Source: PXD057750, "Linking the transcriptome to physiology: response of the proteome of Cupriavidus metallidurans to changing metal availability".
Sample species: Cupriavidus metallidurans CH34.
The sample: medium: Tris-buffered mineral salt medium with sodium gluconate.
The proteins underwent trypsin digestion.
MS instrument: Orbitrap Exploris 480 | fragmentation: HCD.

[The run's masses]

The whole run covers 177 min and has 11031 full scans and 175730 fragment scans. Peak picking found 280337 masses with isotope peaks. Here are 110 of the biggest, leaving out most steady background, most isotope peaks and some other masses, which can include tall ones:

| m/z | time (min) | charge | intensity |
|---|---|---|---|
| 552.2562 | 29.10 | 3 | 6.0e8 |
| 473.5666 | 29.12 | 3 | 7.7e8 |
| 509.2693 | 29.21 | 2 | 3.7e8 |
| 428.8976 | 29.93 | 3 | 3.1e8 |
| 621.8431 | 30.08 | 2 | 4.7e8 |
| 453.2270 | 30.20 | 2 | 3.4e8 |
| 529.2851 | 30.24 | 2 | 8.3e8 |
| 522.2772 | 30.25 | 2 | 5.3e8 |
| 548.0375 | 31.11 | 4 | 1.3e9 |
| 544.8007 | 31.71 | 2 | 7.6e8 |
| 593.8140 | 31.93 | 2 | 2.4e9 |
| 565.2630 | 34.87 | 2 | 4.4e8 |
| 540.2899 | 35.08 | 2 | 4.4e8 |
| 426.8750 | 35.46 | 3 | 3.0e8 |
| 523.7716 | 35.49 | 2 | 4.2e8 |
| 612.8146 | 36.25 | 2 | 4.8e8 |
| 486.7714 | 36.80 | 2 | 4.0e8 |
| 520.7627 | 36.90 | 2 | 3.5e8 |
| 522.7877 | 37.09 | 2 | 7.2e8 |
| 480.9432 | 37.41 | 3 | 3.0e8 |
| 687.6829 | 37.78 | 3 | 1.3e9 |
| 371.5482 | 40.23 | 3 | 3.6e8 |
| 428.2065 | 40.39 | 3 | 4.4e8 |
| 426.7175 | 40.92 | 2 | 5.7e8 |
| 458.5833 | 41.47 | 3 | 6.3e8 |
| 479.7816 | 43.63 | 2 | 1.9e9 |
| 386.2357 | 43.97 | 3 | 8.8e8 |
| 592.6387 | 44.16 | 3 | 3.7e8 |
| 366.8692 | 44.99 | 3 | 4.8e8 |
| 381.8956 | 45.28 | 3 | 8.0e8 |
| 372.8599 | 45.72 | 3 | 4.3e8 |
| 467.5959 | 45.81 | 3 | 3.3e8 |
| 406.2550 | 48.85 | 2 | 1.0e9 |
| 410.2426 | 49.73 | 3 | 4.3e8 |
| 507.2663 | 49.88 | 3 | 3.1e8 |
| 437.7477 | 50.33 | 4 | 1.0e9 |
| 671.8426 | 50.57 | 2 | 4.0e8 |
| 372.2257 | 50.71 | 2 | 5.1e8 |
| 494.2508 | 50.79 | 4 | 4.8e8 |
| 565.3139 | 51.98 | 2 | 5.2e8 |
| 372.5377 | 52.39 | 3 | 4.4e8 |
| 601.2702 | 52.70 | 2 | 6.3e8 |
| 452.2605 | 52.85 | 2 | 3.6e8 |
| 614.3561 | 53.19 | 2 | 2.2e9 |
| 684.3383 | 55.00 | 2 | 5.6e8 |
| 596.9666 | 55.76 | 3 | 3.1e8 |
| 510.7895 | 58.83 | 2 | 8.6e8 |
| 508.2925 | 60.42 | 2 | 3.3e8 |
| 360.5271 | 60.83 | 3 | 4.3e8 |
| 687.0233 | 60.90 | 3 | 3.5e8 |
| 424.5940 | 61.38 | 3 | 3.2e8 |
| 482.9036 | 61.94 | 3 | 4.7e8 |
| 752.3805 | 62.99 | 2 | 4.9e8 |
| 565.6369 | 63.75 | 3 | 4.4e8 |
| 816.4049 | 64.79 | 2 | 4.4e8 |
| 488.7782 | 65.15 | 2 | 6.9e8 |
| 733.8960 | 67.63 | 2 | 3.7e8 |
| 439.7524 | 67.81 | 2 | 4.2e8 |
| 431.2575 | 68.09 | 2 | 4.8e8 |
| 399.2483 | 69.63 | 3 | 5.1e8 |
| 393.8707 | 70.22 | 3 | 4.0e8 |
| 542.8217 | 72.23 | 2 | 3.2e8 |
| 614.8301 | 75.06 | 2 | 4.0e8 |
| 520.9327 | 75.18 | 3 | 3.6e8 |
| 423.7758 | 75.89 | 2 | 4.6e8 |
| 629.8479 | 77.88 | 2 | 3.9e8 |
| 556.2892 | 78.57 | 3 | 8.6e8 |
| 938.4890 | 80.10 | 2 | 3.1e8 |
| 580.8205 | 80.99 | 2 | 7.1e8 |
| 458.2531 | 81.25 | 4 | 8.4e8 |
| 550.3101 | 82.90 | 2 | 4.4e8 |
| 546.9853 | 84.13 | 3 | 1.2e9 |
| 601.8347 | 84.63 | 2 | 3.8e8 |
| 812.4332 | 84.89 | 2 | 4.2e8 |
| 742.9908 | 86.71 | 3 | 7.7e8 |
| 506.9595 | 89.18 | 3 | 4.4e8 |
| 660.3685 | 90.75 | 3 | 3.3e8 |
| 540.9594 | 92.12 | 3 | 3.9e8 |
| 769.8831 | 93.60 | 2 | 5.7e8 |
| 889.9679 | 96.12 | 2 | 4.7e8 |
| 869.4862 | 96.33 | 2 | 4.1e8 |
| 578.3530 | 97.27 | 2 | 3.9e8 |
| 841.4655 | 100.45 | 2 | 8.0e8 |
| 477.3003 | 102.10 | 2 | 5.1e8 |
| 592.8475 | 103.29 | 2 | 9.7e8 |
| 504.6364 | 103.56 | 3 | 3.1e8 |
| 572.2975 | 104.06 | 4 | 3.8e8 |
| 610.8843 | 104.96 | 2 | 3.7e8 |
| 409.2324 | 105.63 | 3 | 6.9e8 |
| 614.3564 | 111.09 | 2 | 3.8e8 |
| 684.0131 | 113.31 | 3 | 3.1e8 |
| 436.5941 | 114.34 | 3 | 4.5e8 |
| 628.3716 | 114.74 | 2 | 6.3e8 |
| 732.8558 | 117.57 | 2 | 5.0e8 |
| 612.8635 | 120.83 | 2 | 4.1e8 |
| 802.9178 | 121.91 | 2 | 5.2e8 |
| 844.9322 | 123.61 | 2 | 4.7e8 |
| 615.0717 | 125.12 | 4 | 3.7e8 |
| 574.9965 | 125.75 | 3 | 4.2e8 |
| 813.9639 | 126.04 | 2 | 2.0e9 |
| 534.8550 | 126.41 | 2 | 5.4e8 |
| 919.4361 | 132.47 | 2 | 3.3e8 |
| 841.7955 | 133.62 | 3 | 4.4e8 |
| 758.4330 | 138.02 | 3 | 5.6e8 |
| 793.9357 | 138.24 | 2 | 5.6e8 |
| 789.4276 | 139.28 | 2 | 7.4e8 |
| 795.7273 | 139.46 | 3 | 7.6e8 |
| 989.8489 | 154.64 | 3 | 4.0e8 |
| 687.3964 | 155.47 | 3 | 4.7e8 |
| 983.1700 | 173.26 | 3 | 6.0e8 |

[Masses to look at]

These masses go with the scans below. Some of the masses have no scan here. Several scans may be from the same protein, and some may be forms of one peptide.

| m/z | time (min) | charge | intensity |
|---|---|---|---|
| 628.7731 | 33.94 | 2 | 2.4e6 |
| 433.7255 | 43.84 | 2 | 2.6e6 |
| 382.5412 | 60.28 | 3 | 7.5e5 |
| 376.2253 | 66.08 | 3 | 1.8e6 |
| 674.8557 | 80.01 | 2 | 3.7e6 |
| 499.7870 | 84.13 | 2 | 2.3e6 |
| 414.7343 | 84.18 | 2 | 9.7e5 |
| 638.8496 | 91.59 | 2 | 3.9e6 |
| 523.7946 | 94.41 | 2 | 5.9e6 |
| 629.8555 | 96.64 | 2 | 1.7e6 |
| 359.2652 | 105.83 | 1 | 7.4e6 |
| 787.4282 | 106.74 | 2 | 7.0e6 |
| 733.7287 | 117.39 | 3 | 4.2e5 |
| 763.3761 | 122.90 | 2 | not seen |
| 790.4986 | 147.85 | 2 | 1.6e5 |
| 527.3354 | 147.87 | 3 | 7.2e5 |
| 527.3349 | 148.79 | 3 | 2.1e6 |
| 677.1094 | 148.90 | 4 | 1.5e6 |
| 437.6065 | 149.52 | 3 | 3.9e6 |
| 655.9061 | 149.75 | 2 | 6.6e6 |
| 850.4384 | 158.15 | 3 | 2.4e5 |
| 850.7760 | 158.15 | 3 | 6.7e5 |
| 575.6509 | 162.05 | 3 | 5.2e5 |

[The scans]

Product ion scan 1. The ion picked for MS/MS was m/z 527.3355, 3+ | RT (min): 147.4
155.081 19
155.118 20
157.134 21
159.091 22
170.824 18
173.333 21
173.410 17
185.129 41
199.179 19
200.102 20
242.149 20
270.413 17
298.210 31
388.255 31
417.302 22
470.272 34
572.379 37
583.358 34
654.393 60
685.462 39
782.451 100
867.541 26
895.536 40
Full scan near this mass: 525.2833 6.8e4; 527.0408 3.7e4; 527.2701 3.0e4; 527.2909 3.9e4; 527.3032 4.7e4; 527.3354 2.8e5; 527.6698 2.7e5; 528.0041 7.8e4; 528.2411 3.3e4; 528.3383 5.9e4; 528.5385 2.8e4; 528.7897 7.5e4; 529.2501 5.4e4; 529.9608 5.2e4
Interpreted peaks: 157.134: internal LA-CO, 185.129: internal LA, 200.102: internal AQ, 242.149: internal QL, 298.210: internal LLA, 388.255: y3, 470.272: b4, 572.379: y5, 583.358: b5, 654.393: b6, 685.462: y6, 782.451: b7, 867.541: a8, 895.536: b8
Call: LRAELAQLLALLQK
Confidence: confident, 99%
Could also be: none

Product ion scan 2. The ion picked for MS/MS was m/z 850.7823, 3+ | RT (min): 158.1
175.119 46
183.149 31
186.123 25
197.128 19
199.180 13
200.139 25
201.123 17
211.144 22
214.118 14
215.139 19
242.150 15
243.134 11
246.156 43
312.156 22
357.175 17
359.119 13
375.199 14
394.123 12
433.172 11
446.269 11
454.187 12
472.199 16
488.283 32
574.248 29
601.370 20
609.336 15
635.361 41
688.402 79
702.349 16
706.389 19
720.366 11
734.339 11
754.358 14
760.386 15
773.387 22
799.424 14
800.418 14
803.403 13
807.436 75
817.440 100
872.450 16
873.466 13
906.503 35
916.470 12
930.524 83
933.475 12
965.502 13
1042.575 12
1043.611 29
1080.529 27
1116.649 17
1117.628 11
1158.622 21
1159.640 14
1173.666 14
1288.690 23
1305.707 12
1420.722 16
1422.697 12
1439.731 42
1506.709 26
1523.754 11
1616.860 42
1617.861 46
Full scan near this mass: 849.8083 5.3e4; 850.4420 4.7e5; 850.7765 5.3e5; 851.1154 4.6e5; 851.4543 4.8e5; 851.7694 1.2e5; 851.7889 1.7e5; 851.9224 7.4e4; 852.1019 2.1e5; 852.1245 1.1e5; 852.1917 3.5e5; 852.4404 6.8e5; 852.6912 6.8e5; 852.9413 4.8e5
Interpreted peaks: 175.119: y1, 197.128: internal PV, 200.139: internal AK, 201.123: internal SI, 215.139: internal LE-CO, 242.150: b3, 243.134: internal LE, 246.156: y2, 312.156: internal PVD, 357.175: b4, 359.119: internal GADD, 375.199: y3, 394.123: internal DDY, 454.187: b5-H2O, 472.199: b5, 488.283: y4, 574.248: internal PVDFD, 601.370: y5, 688.402: y6, 702.349: y12-NH3 2+, 734.339: b7, 799.424: y7-H2O, 800.418: y7-NH3, 817.440: y7, 930.524: y8, 933.475: b9, 1043.611: y9, 1158.622: y10, 1288.690: y11-NH3, 1305.707: y11, 1420.722: y12, 1506.709: b14, 1616.860: y14, 1617.861: y14 13C
Call: LGADDYVAKPVDFDILESIIEAR at M+1
Confidence: probable, 90%
Could also be: none

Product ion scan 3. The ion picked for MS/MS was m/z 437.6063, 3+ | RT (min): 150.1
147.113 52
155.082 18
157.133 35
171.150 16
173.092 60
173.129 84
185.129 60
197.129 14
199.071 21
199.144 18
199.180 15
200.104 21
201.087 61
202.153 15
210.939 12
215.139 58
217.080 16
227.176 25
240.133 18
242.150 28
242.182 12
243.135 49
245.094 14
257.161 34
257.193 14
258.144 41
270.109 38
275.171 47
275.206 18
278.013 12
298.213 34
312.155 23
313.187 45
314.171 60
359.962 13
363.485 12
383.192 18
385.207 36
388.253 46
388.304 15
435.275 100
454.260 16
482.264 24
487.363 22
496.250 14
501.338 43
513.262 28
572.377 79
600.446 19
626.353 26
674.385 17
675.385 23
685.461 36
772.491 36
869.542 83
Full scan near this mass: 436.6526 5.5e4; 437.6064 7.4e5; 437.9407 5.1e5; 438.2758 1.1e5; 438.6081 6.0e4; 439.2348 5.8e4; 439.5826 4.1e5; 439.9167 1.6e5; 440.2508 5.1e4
Compared with scan 1, the neutral mass is about 269.19 Da lighter. Shared peaks include scan 1's y3, y5 and y6. Shifted by that mass: scan 1's b4 to 201.087 (b2 here), b5 to 314.171 (b3 here), b6 to 385.207 (b4 here), b7 to 513.262 (b5 here), b8 to 626.353 (b6 here).
Interpreted peaks: 147.113: y1, 173.092: a2, 201.087: b2, 257.161: y2-H2O, 258.144: y2-NH3, 275.171: y2, 298.213: internal LLA, 313.187: internal LAQ, 314.171: b3, 385.207: b4, 388.253: y3, 501.338: y4, 513.262: b5, 572.377: y5, 626.353: b6, 685.461: y6
Call: AELAQLLALLQK
Confidence: confident, 99%
Could also be: none

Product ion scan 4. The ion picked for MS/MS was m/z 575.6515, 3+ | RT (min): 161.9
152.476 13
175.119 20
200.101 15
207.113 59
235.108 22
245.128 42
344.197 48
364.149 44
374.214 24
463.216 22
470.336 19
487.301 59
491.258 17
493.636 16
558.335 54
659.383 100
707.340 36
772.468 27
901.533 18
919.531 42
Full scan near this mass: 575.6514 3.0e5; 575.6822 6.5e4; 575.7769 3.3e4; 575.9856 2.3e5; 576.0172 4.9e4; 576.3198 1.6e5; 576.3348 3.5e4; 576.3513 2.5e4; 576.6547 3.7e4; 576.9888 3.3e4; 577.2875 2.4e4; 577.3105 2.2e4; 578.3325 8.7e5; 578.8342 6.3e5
Interpreted peaks: 175.119: y1, 207.113: a2, 235.108: b2, 245.128: internal PF, 344.197: internal VPF, 364.149: b3, 374.214: y3, 463.216: b4, 487.301: y4, 558.335: y5, 659.383: y6, 707.340: b6, 772.468: y7, 901.533: y8-H2O, 919.531: y8
Call: YAEVPFVFLTALAQR
Confidence: confident, 99%
Could also be: none

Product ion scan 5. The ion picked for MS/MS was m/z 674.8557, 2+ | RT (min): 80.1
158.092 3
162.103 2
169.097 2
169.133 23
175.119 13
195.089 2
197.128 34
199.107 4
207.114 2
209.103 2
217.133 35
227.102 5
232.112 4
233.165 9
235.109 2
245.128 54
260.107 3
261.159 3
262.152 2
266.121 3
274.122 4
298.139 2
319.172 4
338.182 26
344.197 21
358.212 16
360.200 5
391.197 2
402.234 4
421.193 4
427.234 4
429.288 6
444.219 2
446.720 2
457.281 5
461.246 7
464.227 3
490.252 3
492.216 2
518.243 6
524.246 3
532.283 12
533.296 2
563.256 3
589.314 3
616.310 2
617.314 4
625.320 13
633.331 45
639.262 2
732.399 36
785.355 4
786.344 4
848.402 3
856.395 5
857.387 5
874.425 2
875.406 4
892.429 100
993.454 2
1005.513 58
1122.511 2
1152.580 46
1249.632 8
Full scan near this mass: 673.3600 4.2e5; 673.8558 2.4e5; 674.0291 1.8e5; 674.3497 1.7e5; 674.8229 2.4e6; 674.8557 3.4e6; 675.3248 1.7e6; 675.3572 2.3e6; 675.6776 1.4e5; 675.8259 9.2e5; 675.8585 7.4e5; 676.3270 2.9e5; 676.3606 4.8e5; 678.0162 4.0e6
Interpreted peaks: 158.092: y1-NH3, 169.133: a2, 175.119: y1, 197.128: b2, 217.133: internal PF-CO, 232.112: internal C[Carbamidomethyl]V-CO, 233.165: internal FI-CO, 245.128: internal PF, 260.107: internal C[Carbamidomethyl]V, 261.159: internal FI, 274.122: internal IC[Carbamidomethyl], 344.197: b3, 358.212: internal PFI, 360.200: y4, 421.193: internal FIC[Carbamidomethyl], 429.288: a4, 444.219: y5-NH3, 446.720: y9 2+, 457.281: b4, 461.246: y5, 518.243: internal PFIC[Carbamidomethyl], 532.283: y6, 589.314: a5, 616.310: y7-NH3, 617.314: b5, 625.320: y12 2+, 633.331: y7, 732.399: y8, 874.425: y9-H2O, 875.406: y9-NH3, 892.429: y9, 1005.513: y10, 1152.580: y11, 1249.632: y12
Call: VPFIC[Carbamidomethyl]VTATGGAR
Confidence: confident, 99%
Could also be: none

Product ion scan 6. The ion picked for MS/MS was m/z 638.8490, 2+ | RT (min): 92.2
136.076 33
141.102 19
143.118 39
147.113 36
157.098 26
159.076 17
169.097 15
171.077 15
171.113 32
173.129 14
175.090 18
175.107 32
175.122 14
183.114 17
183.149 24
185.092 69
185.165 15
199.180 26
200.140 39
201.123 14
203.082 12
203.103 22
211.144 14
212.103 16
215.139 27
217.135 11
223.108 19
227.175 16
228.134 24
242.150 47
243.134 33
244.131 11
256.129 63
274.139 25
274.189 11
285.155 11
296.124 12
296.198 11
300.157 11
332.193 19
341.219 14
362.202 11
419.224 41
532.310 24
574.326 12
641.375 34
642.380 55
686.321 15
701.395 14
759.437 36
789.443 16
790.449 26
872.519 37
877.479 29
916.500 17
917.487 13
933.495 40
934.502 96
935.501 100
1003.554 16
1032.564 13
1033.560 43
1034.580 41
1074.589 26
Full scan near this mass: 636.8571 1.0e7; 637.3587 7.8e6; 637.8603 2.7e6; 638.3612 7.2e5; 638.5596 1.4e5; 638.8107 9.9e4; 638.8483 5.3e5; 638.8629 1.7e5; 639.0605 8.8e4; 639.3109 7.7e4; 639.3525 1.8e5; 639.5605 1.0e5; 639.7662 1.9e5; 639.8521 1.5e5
Interpreted peaks: 147.113: y1, 175.107: a2, 185.092: b2-H2O, 200.140: y2-H2O, 201.123: y2-NH3, 203.103: b2, 256.129: b3-H2O, 274.139: b3, 332.193: y3, 341.219: internal LNL, 419.224: y4, 532.310: y5, 759.437: y7, 872.519: y8, 1003.554: y9, 1074.589: y10
Call: TTAMLNLLSNAK
Confidence: confident, 99%
Could also be: none

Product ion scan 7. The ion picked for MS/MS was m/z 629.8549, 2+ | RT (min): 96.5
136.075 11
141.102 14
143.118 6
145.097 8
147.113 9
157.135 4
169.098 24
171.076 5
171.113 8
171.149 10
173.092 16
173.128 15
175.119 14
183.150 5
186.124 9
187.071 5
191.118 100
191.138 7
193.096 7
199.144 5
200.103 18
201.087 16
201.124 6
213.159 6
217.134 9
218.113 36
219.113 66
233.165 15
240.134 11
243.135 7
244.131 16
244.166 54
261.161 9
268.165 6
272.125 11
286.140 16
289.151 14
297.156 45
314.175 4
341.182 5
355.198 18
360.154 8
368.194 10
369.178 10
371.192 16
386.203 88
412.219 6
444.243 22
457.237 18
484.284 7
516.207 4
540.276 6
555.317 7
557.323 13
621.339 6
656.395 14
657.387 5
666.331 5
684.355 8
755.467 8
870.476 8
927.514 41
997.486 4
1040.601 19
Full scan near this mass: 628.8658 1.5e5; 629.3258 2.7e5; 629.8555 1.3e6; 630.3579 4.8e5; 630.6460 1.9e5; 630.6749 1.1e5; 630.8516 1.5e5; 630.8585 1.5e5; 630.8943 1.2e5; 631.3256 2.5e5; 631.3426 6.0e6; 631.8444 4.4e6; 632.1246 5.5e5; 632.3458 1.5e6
Interpreted peaks: 147.113: y1, 191.118: a2, 219.113: b2, 244.166: y2, 272.125: internal GDV, 286.140: internal LGD, 355.198: y3-H2O, 371.192: internal GDVV, 444.243: y4, 557.323: y5, 621.339: parent-NH3 2+, 656.395: y6, 755.467: y7, 927.514: y9, 1040.601: y10
Call: AFLGDVVIAEPK
Confidence: confident, 99%
Could also be: none

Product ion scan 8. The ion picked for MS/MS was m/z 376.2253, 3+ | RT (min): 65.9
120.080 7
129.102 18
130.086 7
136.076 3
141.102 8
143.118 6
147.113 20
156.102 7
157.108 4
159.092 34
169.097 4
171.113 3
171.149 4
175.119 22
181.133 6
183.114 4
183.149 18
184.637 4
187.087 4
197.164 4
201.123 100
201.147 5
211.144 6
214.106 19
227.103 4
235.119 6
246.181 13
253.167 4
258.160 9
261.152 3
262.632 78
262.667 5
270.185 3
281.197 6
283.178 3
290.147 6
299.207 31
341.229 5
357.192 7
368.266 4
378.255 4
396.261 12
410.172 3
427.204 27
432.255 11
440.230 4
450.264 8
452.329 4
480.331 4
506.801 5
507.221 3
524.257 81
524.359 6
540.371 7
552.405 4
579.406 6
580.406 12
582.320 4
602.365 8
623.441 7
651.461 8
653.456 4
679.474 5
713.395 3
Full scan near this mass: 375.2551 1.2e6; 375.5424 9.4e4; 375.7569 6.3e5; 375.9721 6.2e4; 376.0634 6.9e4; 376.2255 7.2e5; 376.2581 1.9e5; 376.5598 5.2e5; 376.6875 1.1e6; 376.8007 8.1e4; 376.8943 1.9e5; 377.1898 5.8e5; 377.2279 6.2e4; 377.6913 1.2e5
Interpreted peaks: 129.102: y1-H2O, 130.086: y1-NH3, 141.102: b3-H2O 2+, 147.113: y1, 159.092: immonium W, 169.097: b2-NH3, 246.181: y2, 281.197: b3-H2O, 299.207: b3, 357.192: internal GLW, 368.266: a4, 396.261: b4, 432.255: y3, 582.320: b6, 602.365: y5, 713.395: y6-H2O
Call: KGIPEGLWVK
Confidence: confident, 99%
Could also be: none

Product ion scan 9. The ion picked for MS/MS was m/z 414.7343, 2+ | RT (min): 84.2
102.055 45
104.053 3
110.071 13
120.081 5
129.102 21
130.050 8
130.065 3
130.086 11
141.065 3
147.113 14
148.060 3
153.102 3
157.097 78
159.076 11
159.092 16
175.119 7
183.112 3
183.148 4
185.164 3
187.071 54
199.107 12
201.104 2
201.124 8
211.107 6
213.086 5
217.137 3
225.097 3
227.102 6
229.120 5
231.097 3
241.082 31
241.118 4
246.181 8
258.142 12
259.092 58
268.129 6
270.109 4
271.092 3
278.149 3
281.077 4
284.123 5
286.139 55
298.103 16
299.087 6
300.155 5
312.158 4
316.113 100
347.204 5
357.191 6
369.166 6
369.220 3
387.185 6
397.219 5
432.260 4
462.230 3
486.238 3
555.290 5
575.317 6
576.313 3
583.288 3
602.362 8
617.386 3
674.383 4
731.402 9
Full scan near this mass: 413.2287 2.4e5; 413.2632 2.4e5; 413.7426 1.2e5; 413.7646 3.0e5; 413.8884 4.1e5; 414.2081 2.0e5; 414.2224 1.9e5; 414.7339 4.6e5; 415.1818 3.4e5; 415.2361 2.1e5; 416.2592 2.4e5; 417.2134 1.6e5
Relative to scan 8, this peptide measures about 298.20 Da lighter. Shared peaks include scan 8's y1, y2, y3 and y5. Moved by the same mass: that scan's b6 to 284.123 (b3 here).
Interpreted peaks: 102.055: immonium E, 129.102: y1-H2O, 130.086: y1-NH3, 147.113: y1, 159.092: immonium W, 199.107: a2, 227.102: b2, 246.181: y2, 284.123: b3, 432.260: y3, 555.290: a5, 583.288: b5, 602.362: y5, 731.402: y6
Call: PEGLWVK
Confidence: likely, 80%
Could also be: none

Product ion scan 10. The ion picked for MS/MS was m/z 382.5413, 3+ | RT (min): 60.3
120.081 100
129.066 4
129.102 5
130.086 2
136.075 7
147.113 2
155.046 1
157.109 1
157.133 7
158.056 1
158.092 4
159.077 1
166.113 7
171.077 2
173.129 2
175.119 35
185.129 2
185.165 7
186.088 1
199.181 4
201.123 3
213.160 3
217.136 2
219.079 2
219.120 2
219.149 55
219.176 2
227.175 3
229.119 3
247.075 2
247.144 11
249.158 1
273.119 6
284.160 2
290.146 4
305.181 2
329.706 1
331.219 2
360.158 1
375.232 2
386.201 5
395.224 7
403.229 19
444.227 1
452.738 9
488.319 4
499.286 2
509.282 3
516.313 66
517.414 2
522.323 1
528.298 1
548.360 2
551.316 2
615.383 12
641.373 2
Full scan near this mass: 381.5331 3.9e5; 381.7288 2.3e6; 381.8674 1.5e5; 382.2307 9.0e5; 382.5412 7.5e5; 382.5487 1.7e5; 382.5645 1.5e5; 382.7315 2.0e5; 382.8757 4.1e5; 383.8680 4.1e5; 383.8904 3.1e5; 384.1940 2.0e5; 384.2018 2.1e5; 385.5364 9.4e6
Interpreted peaks: 129.066: b2, 157.109: y1-H2O, 158.092: y1-NH3, 166.113: y2 2+, 175.119: y1, 329.706: y5 2+, 331.219: y2, 395.224: y6 2+, 444.227: y7-NH3 2+, 452.738: y7 2+, 509.282: y8 2+, 641.373: y5-NH3
Call: GAIDMIVDRR
Confidence: confident, 99%
Could also be: none

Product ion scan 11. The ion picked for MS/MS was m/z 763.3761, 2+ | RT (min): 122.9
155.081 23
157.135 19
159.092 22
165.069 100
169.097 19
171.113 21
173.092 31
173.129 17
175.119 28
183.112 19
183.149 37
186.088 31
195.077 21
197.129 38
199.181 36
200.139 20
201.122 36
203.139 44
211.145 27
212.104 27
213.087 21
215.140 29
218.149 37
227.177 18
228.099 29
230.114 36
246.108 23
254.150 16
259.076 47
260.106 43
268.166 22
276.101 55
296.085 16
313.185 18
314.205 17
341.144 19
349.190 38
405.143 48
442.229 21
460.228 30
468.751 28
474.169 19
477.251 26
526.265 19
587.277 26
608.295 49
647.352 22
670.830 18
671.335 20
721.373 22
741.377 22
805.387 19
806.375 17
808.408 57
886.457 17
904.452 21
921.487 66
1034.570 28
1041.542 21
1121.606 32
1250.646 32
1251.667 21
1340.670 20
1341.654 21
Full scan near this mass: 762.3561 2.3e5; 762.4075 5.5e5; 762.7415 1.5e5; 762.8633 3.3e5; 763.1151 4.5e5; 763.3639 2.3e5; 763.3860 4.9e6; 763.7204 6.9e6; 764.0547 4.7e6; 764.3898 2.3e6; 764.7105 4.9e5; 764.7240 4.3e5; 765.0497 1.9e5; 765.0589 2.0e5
Interpreted peaks: 200.139: y2-H2O, 201.122: y2-NH3, 212.104: b2-CH4SO, 218.149: y2, 259.076: b2-NH3, 276.101: b2, 314.205: internal SLL, 341.144: b3-CH4SO, 349.190: y3, 405.143: b3, 474.169: b4-H2O, 477.251: y4, 608.295: y5, 721.373: y6, 741.377: b7-CH4SO, 808.408: y7, 921.487: y8, 1034.570: y9, 1121.606: y10, 1250.646: y11
Call: M[Oxidation]QESLLSLMQMAK
Confidence: confident, 99%
Could also be: none

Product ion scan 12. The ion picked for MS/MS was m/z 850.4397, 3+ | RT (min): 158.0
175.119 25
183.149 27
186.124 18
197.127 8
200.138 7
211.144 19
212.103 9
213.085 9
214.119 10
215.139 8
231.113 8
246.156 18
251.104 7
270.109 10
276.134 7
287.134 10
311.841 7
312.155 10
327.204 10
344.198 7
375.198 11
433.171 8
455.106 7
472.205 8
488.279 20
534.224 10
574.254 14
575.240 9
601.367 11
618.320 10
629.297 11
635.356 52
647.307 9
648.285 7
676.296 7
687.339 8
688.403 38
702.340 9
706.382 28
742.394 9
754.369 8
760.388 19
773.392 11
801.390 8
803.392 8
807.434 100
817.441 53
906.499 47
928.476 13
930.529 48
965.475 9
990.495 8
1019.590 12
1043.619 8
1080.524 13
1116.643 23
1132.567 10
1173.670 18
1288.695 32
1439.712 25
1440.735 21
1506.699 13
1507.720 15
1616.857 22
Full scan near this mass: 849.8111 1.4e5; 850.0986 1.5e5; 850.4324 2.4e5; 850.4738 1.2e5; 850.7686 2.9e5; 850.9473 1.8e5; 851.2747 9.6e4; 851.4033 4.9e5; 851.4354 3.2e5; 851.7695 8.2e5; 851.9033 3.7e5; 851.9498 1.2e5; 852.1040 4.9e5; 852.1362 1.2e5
Interpreted peaks: 175.119: y1, 246.156: y2, 312.155: internal PVD, 375.198: y3, 472.205: b5, 488.279: y4, 574.254: internal PVDFD, 601.367: y5, 687.339: b13-H2O 2+, 688.403: y6, 801.390: b15-H2O 2+, 817.441: y7, 930.529: y8, 1043.619: y9, 1506.699: b14, 1616.857: y14
Call: LGADDYVAKPVDFDILESIIEAR
Confidence: confident, 99%
Could also be: none

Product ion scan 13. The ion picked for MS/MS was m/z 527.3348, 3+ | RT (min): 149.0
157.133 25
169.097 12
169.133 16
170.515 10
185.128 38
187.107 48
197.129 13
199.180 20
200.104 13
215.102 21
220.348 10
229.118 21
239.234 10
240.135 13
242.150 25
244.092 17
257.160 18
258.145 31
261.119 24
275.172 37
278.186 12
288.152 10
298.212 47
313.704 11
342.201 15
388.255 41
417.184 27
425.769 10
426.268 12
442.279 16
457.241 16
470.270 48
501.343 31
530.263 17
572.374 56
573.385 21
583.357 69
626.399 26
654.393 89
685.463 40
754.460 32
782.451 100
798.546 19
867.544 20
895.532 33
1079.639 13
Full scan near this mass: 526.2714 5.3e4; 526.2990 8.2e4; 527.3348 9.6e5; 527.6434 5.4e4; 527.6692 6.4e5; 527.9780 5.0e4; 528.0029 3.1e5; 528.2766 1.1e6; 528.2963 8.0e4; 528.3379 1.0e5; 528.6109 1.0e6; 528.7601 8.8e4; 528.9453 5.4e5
Same precursor as scan 1, but 2 min later. Shared peaks include scan 1's b4, b5, b6, b7, b8, y3, y5 and y6.
Interpreted peaks: 157.133: internal LA-CO, 185.128: internal LA, 200.104: internal AQ, 242.150: internal QL, 257.160: y2-H2O, 258.145: y2-NH3, 275.172: y2, 298.212: internal LLA, 388.255: y3, 426.268: internal LAQL, 442.279: a4, 470.270: b4, 501.343: y4, 572.374: y5, 583.357: b5, 626.399: a6, 654.393: b6, 685.463: y6, 754.460: a7, 782.451: b7, 798.546: y7, 867.544: a8, 895.532: b8, 1079.639: b10
Call: LRAELAQLLALLQK
Confidence: confident, 99%
Could also be: none

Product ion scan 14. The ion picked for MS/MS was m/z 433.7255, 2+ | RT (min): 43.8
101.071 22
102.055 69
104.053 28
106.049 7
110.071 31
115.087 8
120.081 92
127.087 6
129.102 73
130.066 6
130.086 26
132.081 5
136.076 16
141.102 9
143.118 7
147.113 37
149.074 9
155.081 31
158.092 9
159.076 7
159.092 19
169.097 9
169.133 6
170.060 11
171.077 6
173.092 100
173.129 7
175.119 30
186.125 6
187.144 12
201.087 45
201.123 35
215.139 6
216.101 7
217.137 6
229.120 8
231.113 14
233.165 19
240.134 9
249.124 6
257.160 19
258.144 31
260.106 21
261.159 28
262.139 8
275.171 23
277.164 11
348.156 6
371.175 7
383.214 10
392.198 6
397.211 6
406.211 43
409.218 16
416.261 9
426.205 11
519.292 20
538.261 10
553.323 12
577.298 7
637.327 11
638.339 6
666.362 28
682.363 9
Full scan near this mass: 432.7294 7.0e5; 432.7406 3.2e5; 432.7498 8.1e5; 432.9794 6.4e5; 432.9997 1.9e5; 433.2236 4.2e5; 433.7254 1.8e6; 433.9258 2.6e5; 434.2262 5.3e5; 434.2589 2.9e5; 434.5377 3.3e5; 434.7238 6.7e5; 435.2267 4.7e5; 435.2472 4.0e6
Interpreted peaks: 101.071: immonium Q, 102.055: immonium E, 104.053: immonium M, 120.081: immonium F, 129.102: y1-H2O, 130.086: y1-NH3, 147.113: y1, 173.092: a2, 201.087: b2, 257.160: y2-H2O, 258.144: y2-NH3, 275.171: y2, 348.156: b3, 392.198: internal FLM, 406.211: y3, 519.292: y4, 666.362: y5
Call: AEFLMQK
Confidence: confident, 98%
Could also be: none

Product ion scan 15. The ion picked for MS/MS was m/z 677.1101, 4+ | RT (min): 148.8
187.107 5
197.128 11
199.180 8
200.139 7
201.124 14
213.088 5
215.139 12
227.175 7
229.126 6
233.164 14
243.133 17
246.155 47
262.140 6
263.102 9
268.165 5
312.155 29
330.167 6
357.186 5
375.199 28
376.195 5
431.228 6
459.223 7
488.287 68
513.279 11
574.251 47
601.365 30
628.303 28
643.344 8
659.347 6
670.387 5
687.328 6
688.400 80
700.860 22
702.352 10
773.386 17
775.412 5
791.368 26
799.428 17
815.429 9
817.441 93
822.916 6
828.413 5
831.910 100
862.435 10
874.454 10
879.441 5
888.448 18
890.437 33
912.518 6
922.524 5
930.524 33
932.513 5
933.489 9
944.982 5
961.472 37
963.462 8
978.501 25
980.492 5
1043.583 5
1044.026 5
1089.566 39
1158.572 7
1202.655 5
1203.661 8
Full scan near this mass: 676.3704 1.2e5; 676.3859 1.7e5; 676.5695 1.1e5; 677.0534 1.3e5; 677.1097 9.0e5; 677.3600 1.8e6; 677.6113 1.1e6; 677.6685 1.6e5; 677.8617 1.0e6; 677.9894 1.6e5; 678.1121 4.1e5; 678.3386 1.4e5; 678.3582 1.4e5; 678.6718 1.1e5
Relative to scan 12, the neutral mass is about 156.11 Da heavier. Shared peaks include scan 12's y2, y3, y4, y5, y6, y7 and y8.
Interpreted peaks: 197.128: internal PV, 199.180: internal IL-CO, 200.139: internal AK, 201.124: internal SI, 215.139: internal LE-CO, 227.175: internal IL, 229.126: y2-NH3, 243.133: internal LE, 246.155: y2, 263.102: internal DF, 312.155: internal PVD, 330.167: internal LES, 357.186: y3-H2O, 375.199: y3, 459.223: internal PVDF, 488.287: y4, 513.279: b5, 574.251: internal PVDFD, 601.365: y5, 628.303: b6, 643.344: b12 2+, 670.387: y6-H2O, 688.400: y6, 700.860: b13 2+, 702.352: b19 3+, 791.368: b7, 799.428: y7-H2O, 817.441: y7, 831.910: b15 2+, 862.435: a8, 879.441: b16-H2O 2+, 888.448: b16 2+, 890.437: b8, 912.518: y8-H2O, 930.524: y8, 944.982: b17 2+, 961.472: b9, 1044.026: b19-H2O 2+, 1089.566: b10
Call: RLGADDYVAKPVDFDILESIIEAR
Confidence: confident, 99%
Could also be: none

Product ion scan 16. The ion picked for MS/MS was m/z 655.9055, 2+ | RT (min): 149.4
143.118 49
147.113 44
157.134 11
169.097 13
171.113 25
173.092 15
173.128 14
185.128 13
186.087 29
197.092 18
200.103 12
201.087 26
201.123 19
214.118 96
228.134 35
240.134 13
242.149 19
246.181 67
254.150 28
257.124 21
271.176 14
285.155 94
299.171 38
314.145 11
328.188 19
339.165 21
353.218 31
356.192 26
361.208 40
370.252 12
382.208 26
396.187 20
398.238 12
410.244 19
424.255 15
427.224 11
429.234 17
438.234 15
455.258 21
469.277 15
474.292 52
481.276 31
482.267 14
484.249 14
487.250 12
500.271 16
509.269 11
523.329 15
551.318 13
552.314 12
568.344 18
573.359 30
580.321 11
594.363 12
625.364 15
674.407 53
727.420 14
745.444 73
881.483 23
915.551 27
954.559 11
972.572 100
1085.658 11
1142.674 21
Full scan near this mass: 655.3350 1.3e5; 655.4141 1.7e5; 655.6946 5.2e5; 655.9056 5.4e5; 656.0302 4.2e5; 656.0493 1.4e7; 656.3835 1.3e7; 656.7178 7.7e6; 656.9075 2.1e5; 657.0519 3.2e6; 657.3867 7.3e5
Interpreted peaks: 147.113: y1, 173.092: a2, 201.087: b2
Call: AELAQLLALLQK
Confidence: possible, 60%
Could also be: none
Probable second peptide in the scan: VNALGIGAQGLGGLATVLDVK [z=3] - 214.118: b2, 246.181: y2, 285.155: b3, 361.208: y3, 398.238: b4, 455.258: b5, 474.292: y4, 568.344: b6, 573.359: y5, 625.364: b7, 674.407: y6, 745.444: y7, 881.483: b10, 915.551: y9, 972.572: y10, 1085.658: y11, 1142.674: y12

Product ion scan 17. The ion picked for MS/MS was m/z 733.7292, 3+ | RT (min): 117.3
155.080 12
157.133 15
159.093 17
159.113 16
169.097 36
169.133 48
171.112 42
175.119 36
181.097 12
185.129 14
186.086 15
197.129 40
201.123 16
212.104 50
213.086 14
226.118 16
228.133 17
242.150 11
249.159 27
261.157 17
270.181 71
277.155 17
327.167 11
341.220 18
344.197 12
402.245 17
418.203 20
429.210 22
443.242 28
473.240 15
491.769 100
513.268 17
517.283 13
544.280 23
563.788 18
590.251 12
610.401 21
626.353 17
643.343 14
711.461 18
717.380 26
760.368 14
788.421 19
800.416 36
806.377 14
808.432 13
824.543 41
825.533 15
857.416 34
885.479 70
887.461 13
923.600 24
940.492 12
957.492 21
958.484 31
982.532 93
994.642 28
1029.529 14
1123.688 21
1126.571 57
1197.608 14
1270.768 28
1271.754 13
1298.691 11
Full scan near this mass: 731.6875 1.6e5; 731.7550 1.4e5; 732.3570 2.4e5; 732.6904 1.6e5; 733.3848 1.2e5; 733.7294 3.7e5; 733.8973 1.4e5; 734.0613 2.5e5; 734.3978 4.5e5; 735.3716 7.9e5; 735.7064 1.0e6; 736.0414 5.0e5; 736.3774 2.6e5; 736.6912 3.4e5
Interpreted peaks: 157.133: a2, 175.119: y1, 185.129: b2, 402.245: y3, 443.242: y8 2+, 491.769: y9 2+, 513.268: b5, 626.353: b6, 717.380: y6, 788.421: y7, 885.479: y8, 982.532: y9
Call: LAEQALLYSVEPPASLDVQR
Confidence: probable, 90%
Could also be: none

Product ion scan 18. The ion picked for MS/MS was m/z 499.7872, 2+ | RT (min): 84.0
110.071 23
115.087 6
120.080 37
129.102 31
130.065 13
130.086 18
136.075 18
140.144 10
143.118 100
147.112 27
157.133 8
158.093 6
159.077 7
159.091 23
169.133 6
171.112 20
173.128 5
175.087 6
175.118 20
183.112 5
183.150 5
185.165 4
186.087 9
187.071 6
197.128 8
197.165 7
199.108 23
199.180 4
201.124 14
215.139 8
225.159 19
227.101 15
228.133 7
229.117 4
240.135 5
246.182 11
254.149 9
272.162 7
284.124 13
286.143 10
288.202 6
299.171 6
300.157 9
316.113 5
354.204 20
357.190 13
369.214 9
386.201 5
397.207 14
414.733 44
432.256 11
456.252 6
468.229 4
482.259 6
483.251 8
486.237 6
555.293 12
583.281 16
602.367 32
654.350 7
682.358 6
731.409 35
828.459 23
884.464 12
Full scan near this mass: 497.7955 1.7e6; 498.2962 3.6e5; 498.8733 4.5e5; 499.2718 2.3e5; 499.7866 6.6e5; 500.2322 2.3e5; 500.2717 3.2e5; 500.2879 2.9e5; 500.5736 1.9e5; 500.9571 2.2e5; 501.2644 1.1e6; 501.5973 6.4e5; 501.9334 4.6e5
Against scan 8, this peptide measures about 128.09 Da lighter. Shared peaks include scan 8's y1, y2, y3 and y5. Shifted by that mass: that scan's b3 to 171.112 (b2 here).
Interpreted peaks: 129.102: y1-H2O, 130.086: y1-NH3, 143.118: a2, 147.112: y1, 159.077: internal EG-CO, 159.091: immonium W, 171.112: b2, 187.071: internal EG, 199.108: internal PE-CO, 227.101: internal PE, 246.182: y2, 284.124: internal PEG, 300.157: internal EGL, 357.190: internal GLW, 369.214: a4, 397.207: b4, 414.733: y7 2+, 432.256: y3, 486.237: internal EGLW, 602.367: y5, 682.358: internal PEGLWV, 731.409: y6, 828.459: y7
Call: GIPEGLWVK
Confidence: confident, 99%
Could also be: none

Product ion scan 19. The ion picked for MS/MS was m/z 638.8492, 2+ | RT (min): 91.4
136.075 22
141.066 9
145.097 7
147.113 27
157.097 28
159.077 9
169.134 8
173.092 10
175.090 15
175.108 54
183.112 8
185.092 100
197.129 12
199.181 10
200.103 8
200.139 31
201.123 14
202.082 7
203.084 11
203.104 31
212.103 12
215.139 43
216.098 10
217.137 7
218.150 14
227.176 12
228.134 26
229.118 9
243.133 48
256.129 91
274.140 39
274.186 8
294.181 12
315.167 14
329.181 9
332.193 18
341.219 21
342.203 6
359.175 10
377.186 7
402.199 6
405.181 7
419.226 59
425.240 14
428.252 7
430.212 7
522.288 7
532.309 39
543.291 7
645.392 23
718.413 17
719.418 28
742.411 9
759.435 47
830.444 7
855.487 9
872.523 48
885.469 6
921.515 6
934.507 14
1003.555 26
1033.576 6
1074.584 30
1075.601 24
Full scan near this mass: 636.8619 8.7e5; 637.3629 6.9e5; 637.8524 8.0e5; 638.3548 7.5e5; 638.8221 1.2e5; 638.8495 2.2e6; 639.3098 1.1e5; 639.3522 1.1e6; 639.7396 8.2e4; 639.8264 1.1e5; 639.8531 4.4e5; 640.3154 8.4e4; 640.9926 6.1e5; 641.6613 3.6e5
Same precursor as scan 6. The peaks in common include that scan's b3, y1, y3, y4, y5, y7, y8 and y9.
Interpreted peaks: 145.097: internal TA-CO, 147.113: y1, 173.092: internal TA, 175.090: internal AM-CO, 175.108: a2, 185.092: b2-H2O, 199.181: internal LL-CO, 200.139: y2-H2O, 201.123: y2-NH3, 202.082: internal SN, 203.084: internal AM, 203.104: b2, 218.150: y2, 227.176: internal LL, 228.134: internal LN, 256.129: b3-H2O, 274.140: b3, 315.167: y3-NH3, 332.193: y3, 341.219: internal LNL, 359.175: internal MLN, 377.186: a4, 402.199: y4-NH3, 405.181: b4, 419.226: y4, 428.252: y8-NH3 2+, 430.212: internal AMLN, 532.309: y5, 645.392: y6, 742.411: y7-NH3, 759.435: y7, 855.487: y8-NH3, 872.523: y8, 1003.555: y9
Call: TTAMLNLLSNAK
Confidence: confident, 99%
Could also be: none

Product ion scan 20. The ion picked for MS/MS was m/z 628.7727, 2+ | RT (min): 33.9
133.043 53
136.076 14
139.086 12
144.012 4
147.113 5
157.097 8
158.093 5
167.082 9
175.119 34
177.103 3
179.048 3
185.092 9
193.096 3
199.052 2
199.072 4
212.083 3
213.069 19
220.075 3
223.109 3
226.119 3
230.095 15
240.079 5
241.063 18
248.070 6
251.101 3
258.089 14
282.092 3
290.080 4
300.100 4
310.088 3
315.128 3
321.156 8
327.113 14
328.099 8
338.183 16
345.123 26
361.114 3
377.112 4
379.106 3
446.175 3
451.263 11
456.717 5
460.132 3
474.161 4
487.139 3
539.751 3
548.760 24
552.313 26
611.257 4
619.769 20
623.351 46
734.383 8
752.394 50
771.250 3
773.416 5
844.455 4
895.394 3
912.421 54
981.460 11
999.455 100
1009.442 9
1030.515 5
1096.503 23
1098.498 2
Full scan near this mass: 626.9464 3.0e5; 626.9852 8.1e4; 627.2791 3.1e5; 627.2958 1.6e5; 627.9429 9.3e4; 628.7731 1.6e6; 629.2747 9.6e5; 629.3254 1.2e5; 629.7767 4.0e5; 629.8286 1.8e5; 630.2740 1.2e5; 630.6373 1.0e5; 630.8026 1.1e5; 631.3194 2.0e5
Interpreted peaks: 133.043: a1, 136.076: immonium Y, 157.097: internal PS-CO, 158.093: y1-NH3, 167.082: internal PS-H2O, 175.119: y1, 185.092: internal PS, 220.075: internal SC[Carbamidomethyl]-CO, 230.095: a2, 240.079: b2-H2O, 248.070: internal SC[Carbamidomethyl], 258.089: b2, 290.080: internal C[Carbamidomethyl]E, 321.156: y2-NH3, 327.113: b3-H2O, 338.183: y2, 345.123: b3, 361.114: internal C[Carbamidomethyl]EA, 377.112: internal SC[Carbamidomethyl]E, 451.263: y3, 456.717: y7 2+, 474.161: internal PSC[Carbamidomethyl]E, 487.139: b4-H2O, 539.751: y9-H2O 2+, 548.760: y9 2+, 552.313: y4, 619.769: parent-H2O 2+, 623.351: y5, 734.383: y6-H2O, 752.394: y6, 895.394: y7-NH3, 912.421: y7, 981.460: y8-H2O, 999.455: y8, 1096.503: y9
Call: C[Carbamidomethyl]PSC[Carbamidomethyl]EATLYR
Confidence: confident, 99%
Could also be: none

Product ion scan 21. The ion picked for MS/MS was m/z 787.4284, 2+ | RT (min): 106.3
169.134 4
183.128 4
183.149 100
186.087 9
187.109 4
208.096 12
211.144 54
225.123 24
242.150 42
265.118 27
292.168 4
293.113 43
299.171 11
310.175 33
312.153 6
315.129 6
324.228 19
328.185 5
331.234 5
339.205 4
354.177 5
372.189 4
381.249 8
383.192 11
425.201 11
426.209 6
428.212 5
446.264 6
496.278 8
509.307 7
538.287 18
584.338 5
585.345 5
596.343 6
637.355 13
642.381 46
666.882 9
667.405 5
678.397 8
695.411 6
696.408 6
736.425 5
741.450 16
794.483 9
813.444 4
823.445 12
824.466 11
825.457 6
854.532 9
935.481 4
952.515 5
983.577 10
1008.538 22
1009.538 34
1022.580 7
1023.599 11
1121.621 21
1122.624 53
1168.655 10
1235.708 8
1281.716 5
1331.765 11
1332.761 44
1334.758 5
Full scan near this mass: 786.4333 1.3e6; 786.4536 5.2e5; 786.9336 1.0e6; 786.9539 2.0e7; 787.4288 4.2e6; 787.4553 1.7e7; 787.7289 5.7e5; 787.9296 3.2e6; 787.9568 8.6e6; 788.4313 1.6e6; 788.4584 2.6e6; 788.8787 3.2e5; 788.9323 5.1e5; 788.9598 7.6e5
Interpreted peaks: 265.118: a2, 293.113: b2, 331.234: y3, 446.264: y4, 642.381: y6, 741.450: y7, 854.532: y8, 983.577: y9, 1168.655: y11
Call: YEIGQEIVPVDALK
Confidence: confident, 99%
Could also be: none
Probable second peptide in the scan: LQPILGQSVVLDYK [z=2] - 242.150: b2, 310.175: y2, 339.205: b3, 425.201: y3, 538.287: y4, 637.355: y5, 736.425: y6, 1008.538: y9, 1121.621: y10

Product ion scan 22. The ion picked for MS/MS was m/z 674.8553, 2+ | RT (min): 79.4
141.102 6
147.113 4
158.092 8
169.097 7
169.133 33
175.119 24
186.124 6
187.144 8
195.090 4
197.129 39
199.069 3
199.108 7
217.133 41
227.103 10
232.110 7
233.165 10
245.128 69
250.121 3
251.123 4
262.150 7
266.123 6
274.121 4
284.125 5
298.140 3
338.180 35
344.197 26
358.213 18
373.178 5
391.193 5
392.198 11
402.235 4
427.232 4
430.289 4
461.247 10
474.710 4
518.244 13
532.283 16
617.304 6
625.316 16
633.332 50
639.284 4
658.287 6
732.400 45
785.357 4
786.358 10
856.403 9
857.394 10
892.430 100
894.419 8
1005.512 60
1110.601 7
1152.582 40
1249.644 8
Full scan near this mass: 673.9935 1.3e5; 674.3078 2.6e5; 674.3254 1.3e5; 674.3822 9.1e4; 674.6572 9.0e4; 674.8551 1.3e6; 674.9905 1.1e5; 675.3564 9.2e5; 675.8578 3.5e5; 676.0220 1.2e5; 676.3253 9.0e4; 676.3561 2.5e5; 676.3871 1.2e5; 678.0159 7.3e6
Same precursor as scan 5. Shared peaks include that scan's y6, y7, y8, y9, y10, y11, y12 and y12 2+.
Interpreted peaks: 158.092: y1-NH3, 169.133: a2, 175.119: y1, 197.129: b2, 217.133: internal PF-CO, 245.128: internal PF, 274.121: internal IC[Carbamidomethyl], 344.197: b3, 358.213: internal PFI, 461.247: y5, 518.244: internal PFIC[Carbamidomethyl], 532.283: y6, 625.316: y12 2+, 633.332: y7, 732.400: y8, 892.430: y9, 1005.512: y10, 1152.582: y11, 1249.644: y12
Call: VPFIC[Carbamidomethyl]VTATGGAR
Confidence: confident, 99%
Could also be: none

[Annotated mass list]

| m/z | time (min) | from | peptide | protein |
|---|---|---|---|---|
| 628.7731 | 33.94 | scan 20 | C[Carbamidomethyl]PSC[Carbamidomethyl]EATLYR | accD |
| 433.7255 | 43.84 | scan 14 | AEFLMQK | accD |
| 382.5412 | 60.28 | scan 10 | GAIDMIVDRR | accD |
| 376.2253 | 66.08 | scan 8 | KGIPEGLWVK | accD |
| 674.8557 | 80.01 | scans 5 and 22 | VPFIC[Carbamidomethyl]VTATGGAR | accD |
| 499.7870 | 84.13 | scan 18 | GIPEGLWVK | accD |
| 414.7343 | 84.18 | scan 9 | PEGLWVK (uncertain) | accD, if the peptide is right |
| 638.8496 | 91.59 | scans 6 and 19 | TTAMLNLLSNAK | accD |
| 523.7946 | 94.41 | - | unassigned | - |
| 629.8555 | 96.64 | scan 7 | AFLGDVVIAEPK | accD |
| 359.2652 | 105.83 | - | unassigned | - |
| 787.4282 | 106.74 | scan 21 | YEIGQEIVPVDALK | accD |
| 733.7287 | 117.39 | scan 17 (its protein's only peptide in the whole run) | LAEQALLYSVEPPASLDVQR | Allophanate hydrolase subunit 1 (Q1LSC8) (rests on one peptide) |
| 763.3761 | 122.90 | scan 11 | M[Oxidation]QESLLSLMQMAK | accD |
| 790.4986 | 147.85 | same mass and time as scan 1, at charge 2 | LRAELAQLLALLQK | accD |
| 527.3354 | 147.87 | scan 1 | LRAELAQLLALLQK | accD |
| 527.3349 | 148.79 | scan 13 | LRAELAQLLALLQK | accD |
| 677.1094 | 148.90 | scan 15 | RLGADDYVAKPVDFDILESIIEAR | zniR |
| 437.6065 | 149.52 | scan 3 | AELAQLLALLQK | accD |
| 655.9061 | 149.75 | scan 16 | AELAQLLALLQK (uncertain) | accD, if the peptide is right |
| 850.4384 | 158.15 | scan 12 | LGADDYVAKPVDFDILESIIEAR | zniR |
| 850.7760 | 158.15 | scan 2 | LGADDYVAKPVDFDILESIIEAR at M+1 | zniR |
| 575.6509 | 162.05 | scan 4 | YAEVPFVFLTALAQR | zniR |

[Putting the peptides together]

- Scans 1, 3, 5, 6, 7, 8, 10, 11, 13, 14, 18, 19, 20, 21 and 22: 12 peptides of Acetyl-coenzyme A carboxylase carboxyl transferase subunit beta (accD, Q1LKI5). These scans cover residues 21-40, 75-88, 158-195, 215-226, 252-268 and 270-283 of its 290 residues. Scans 9 and 16 may belong here too.
- Scans 2, 4, 12 and 15: 3 peptides of Transcriptional regulator two component heavy metal regulatory response ZniR (zniR, Q1LCE4). These scans cover residues 82-96 and 104-127 of its 206 residues.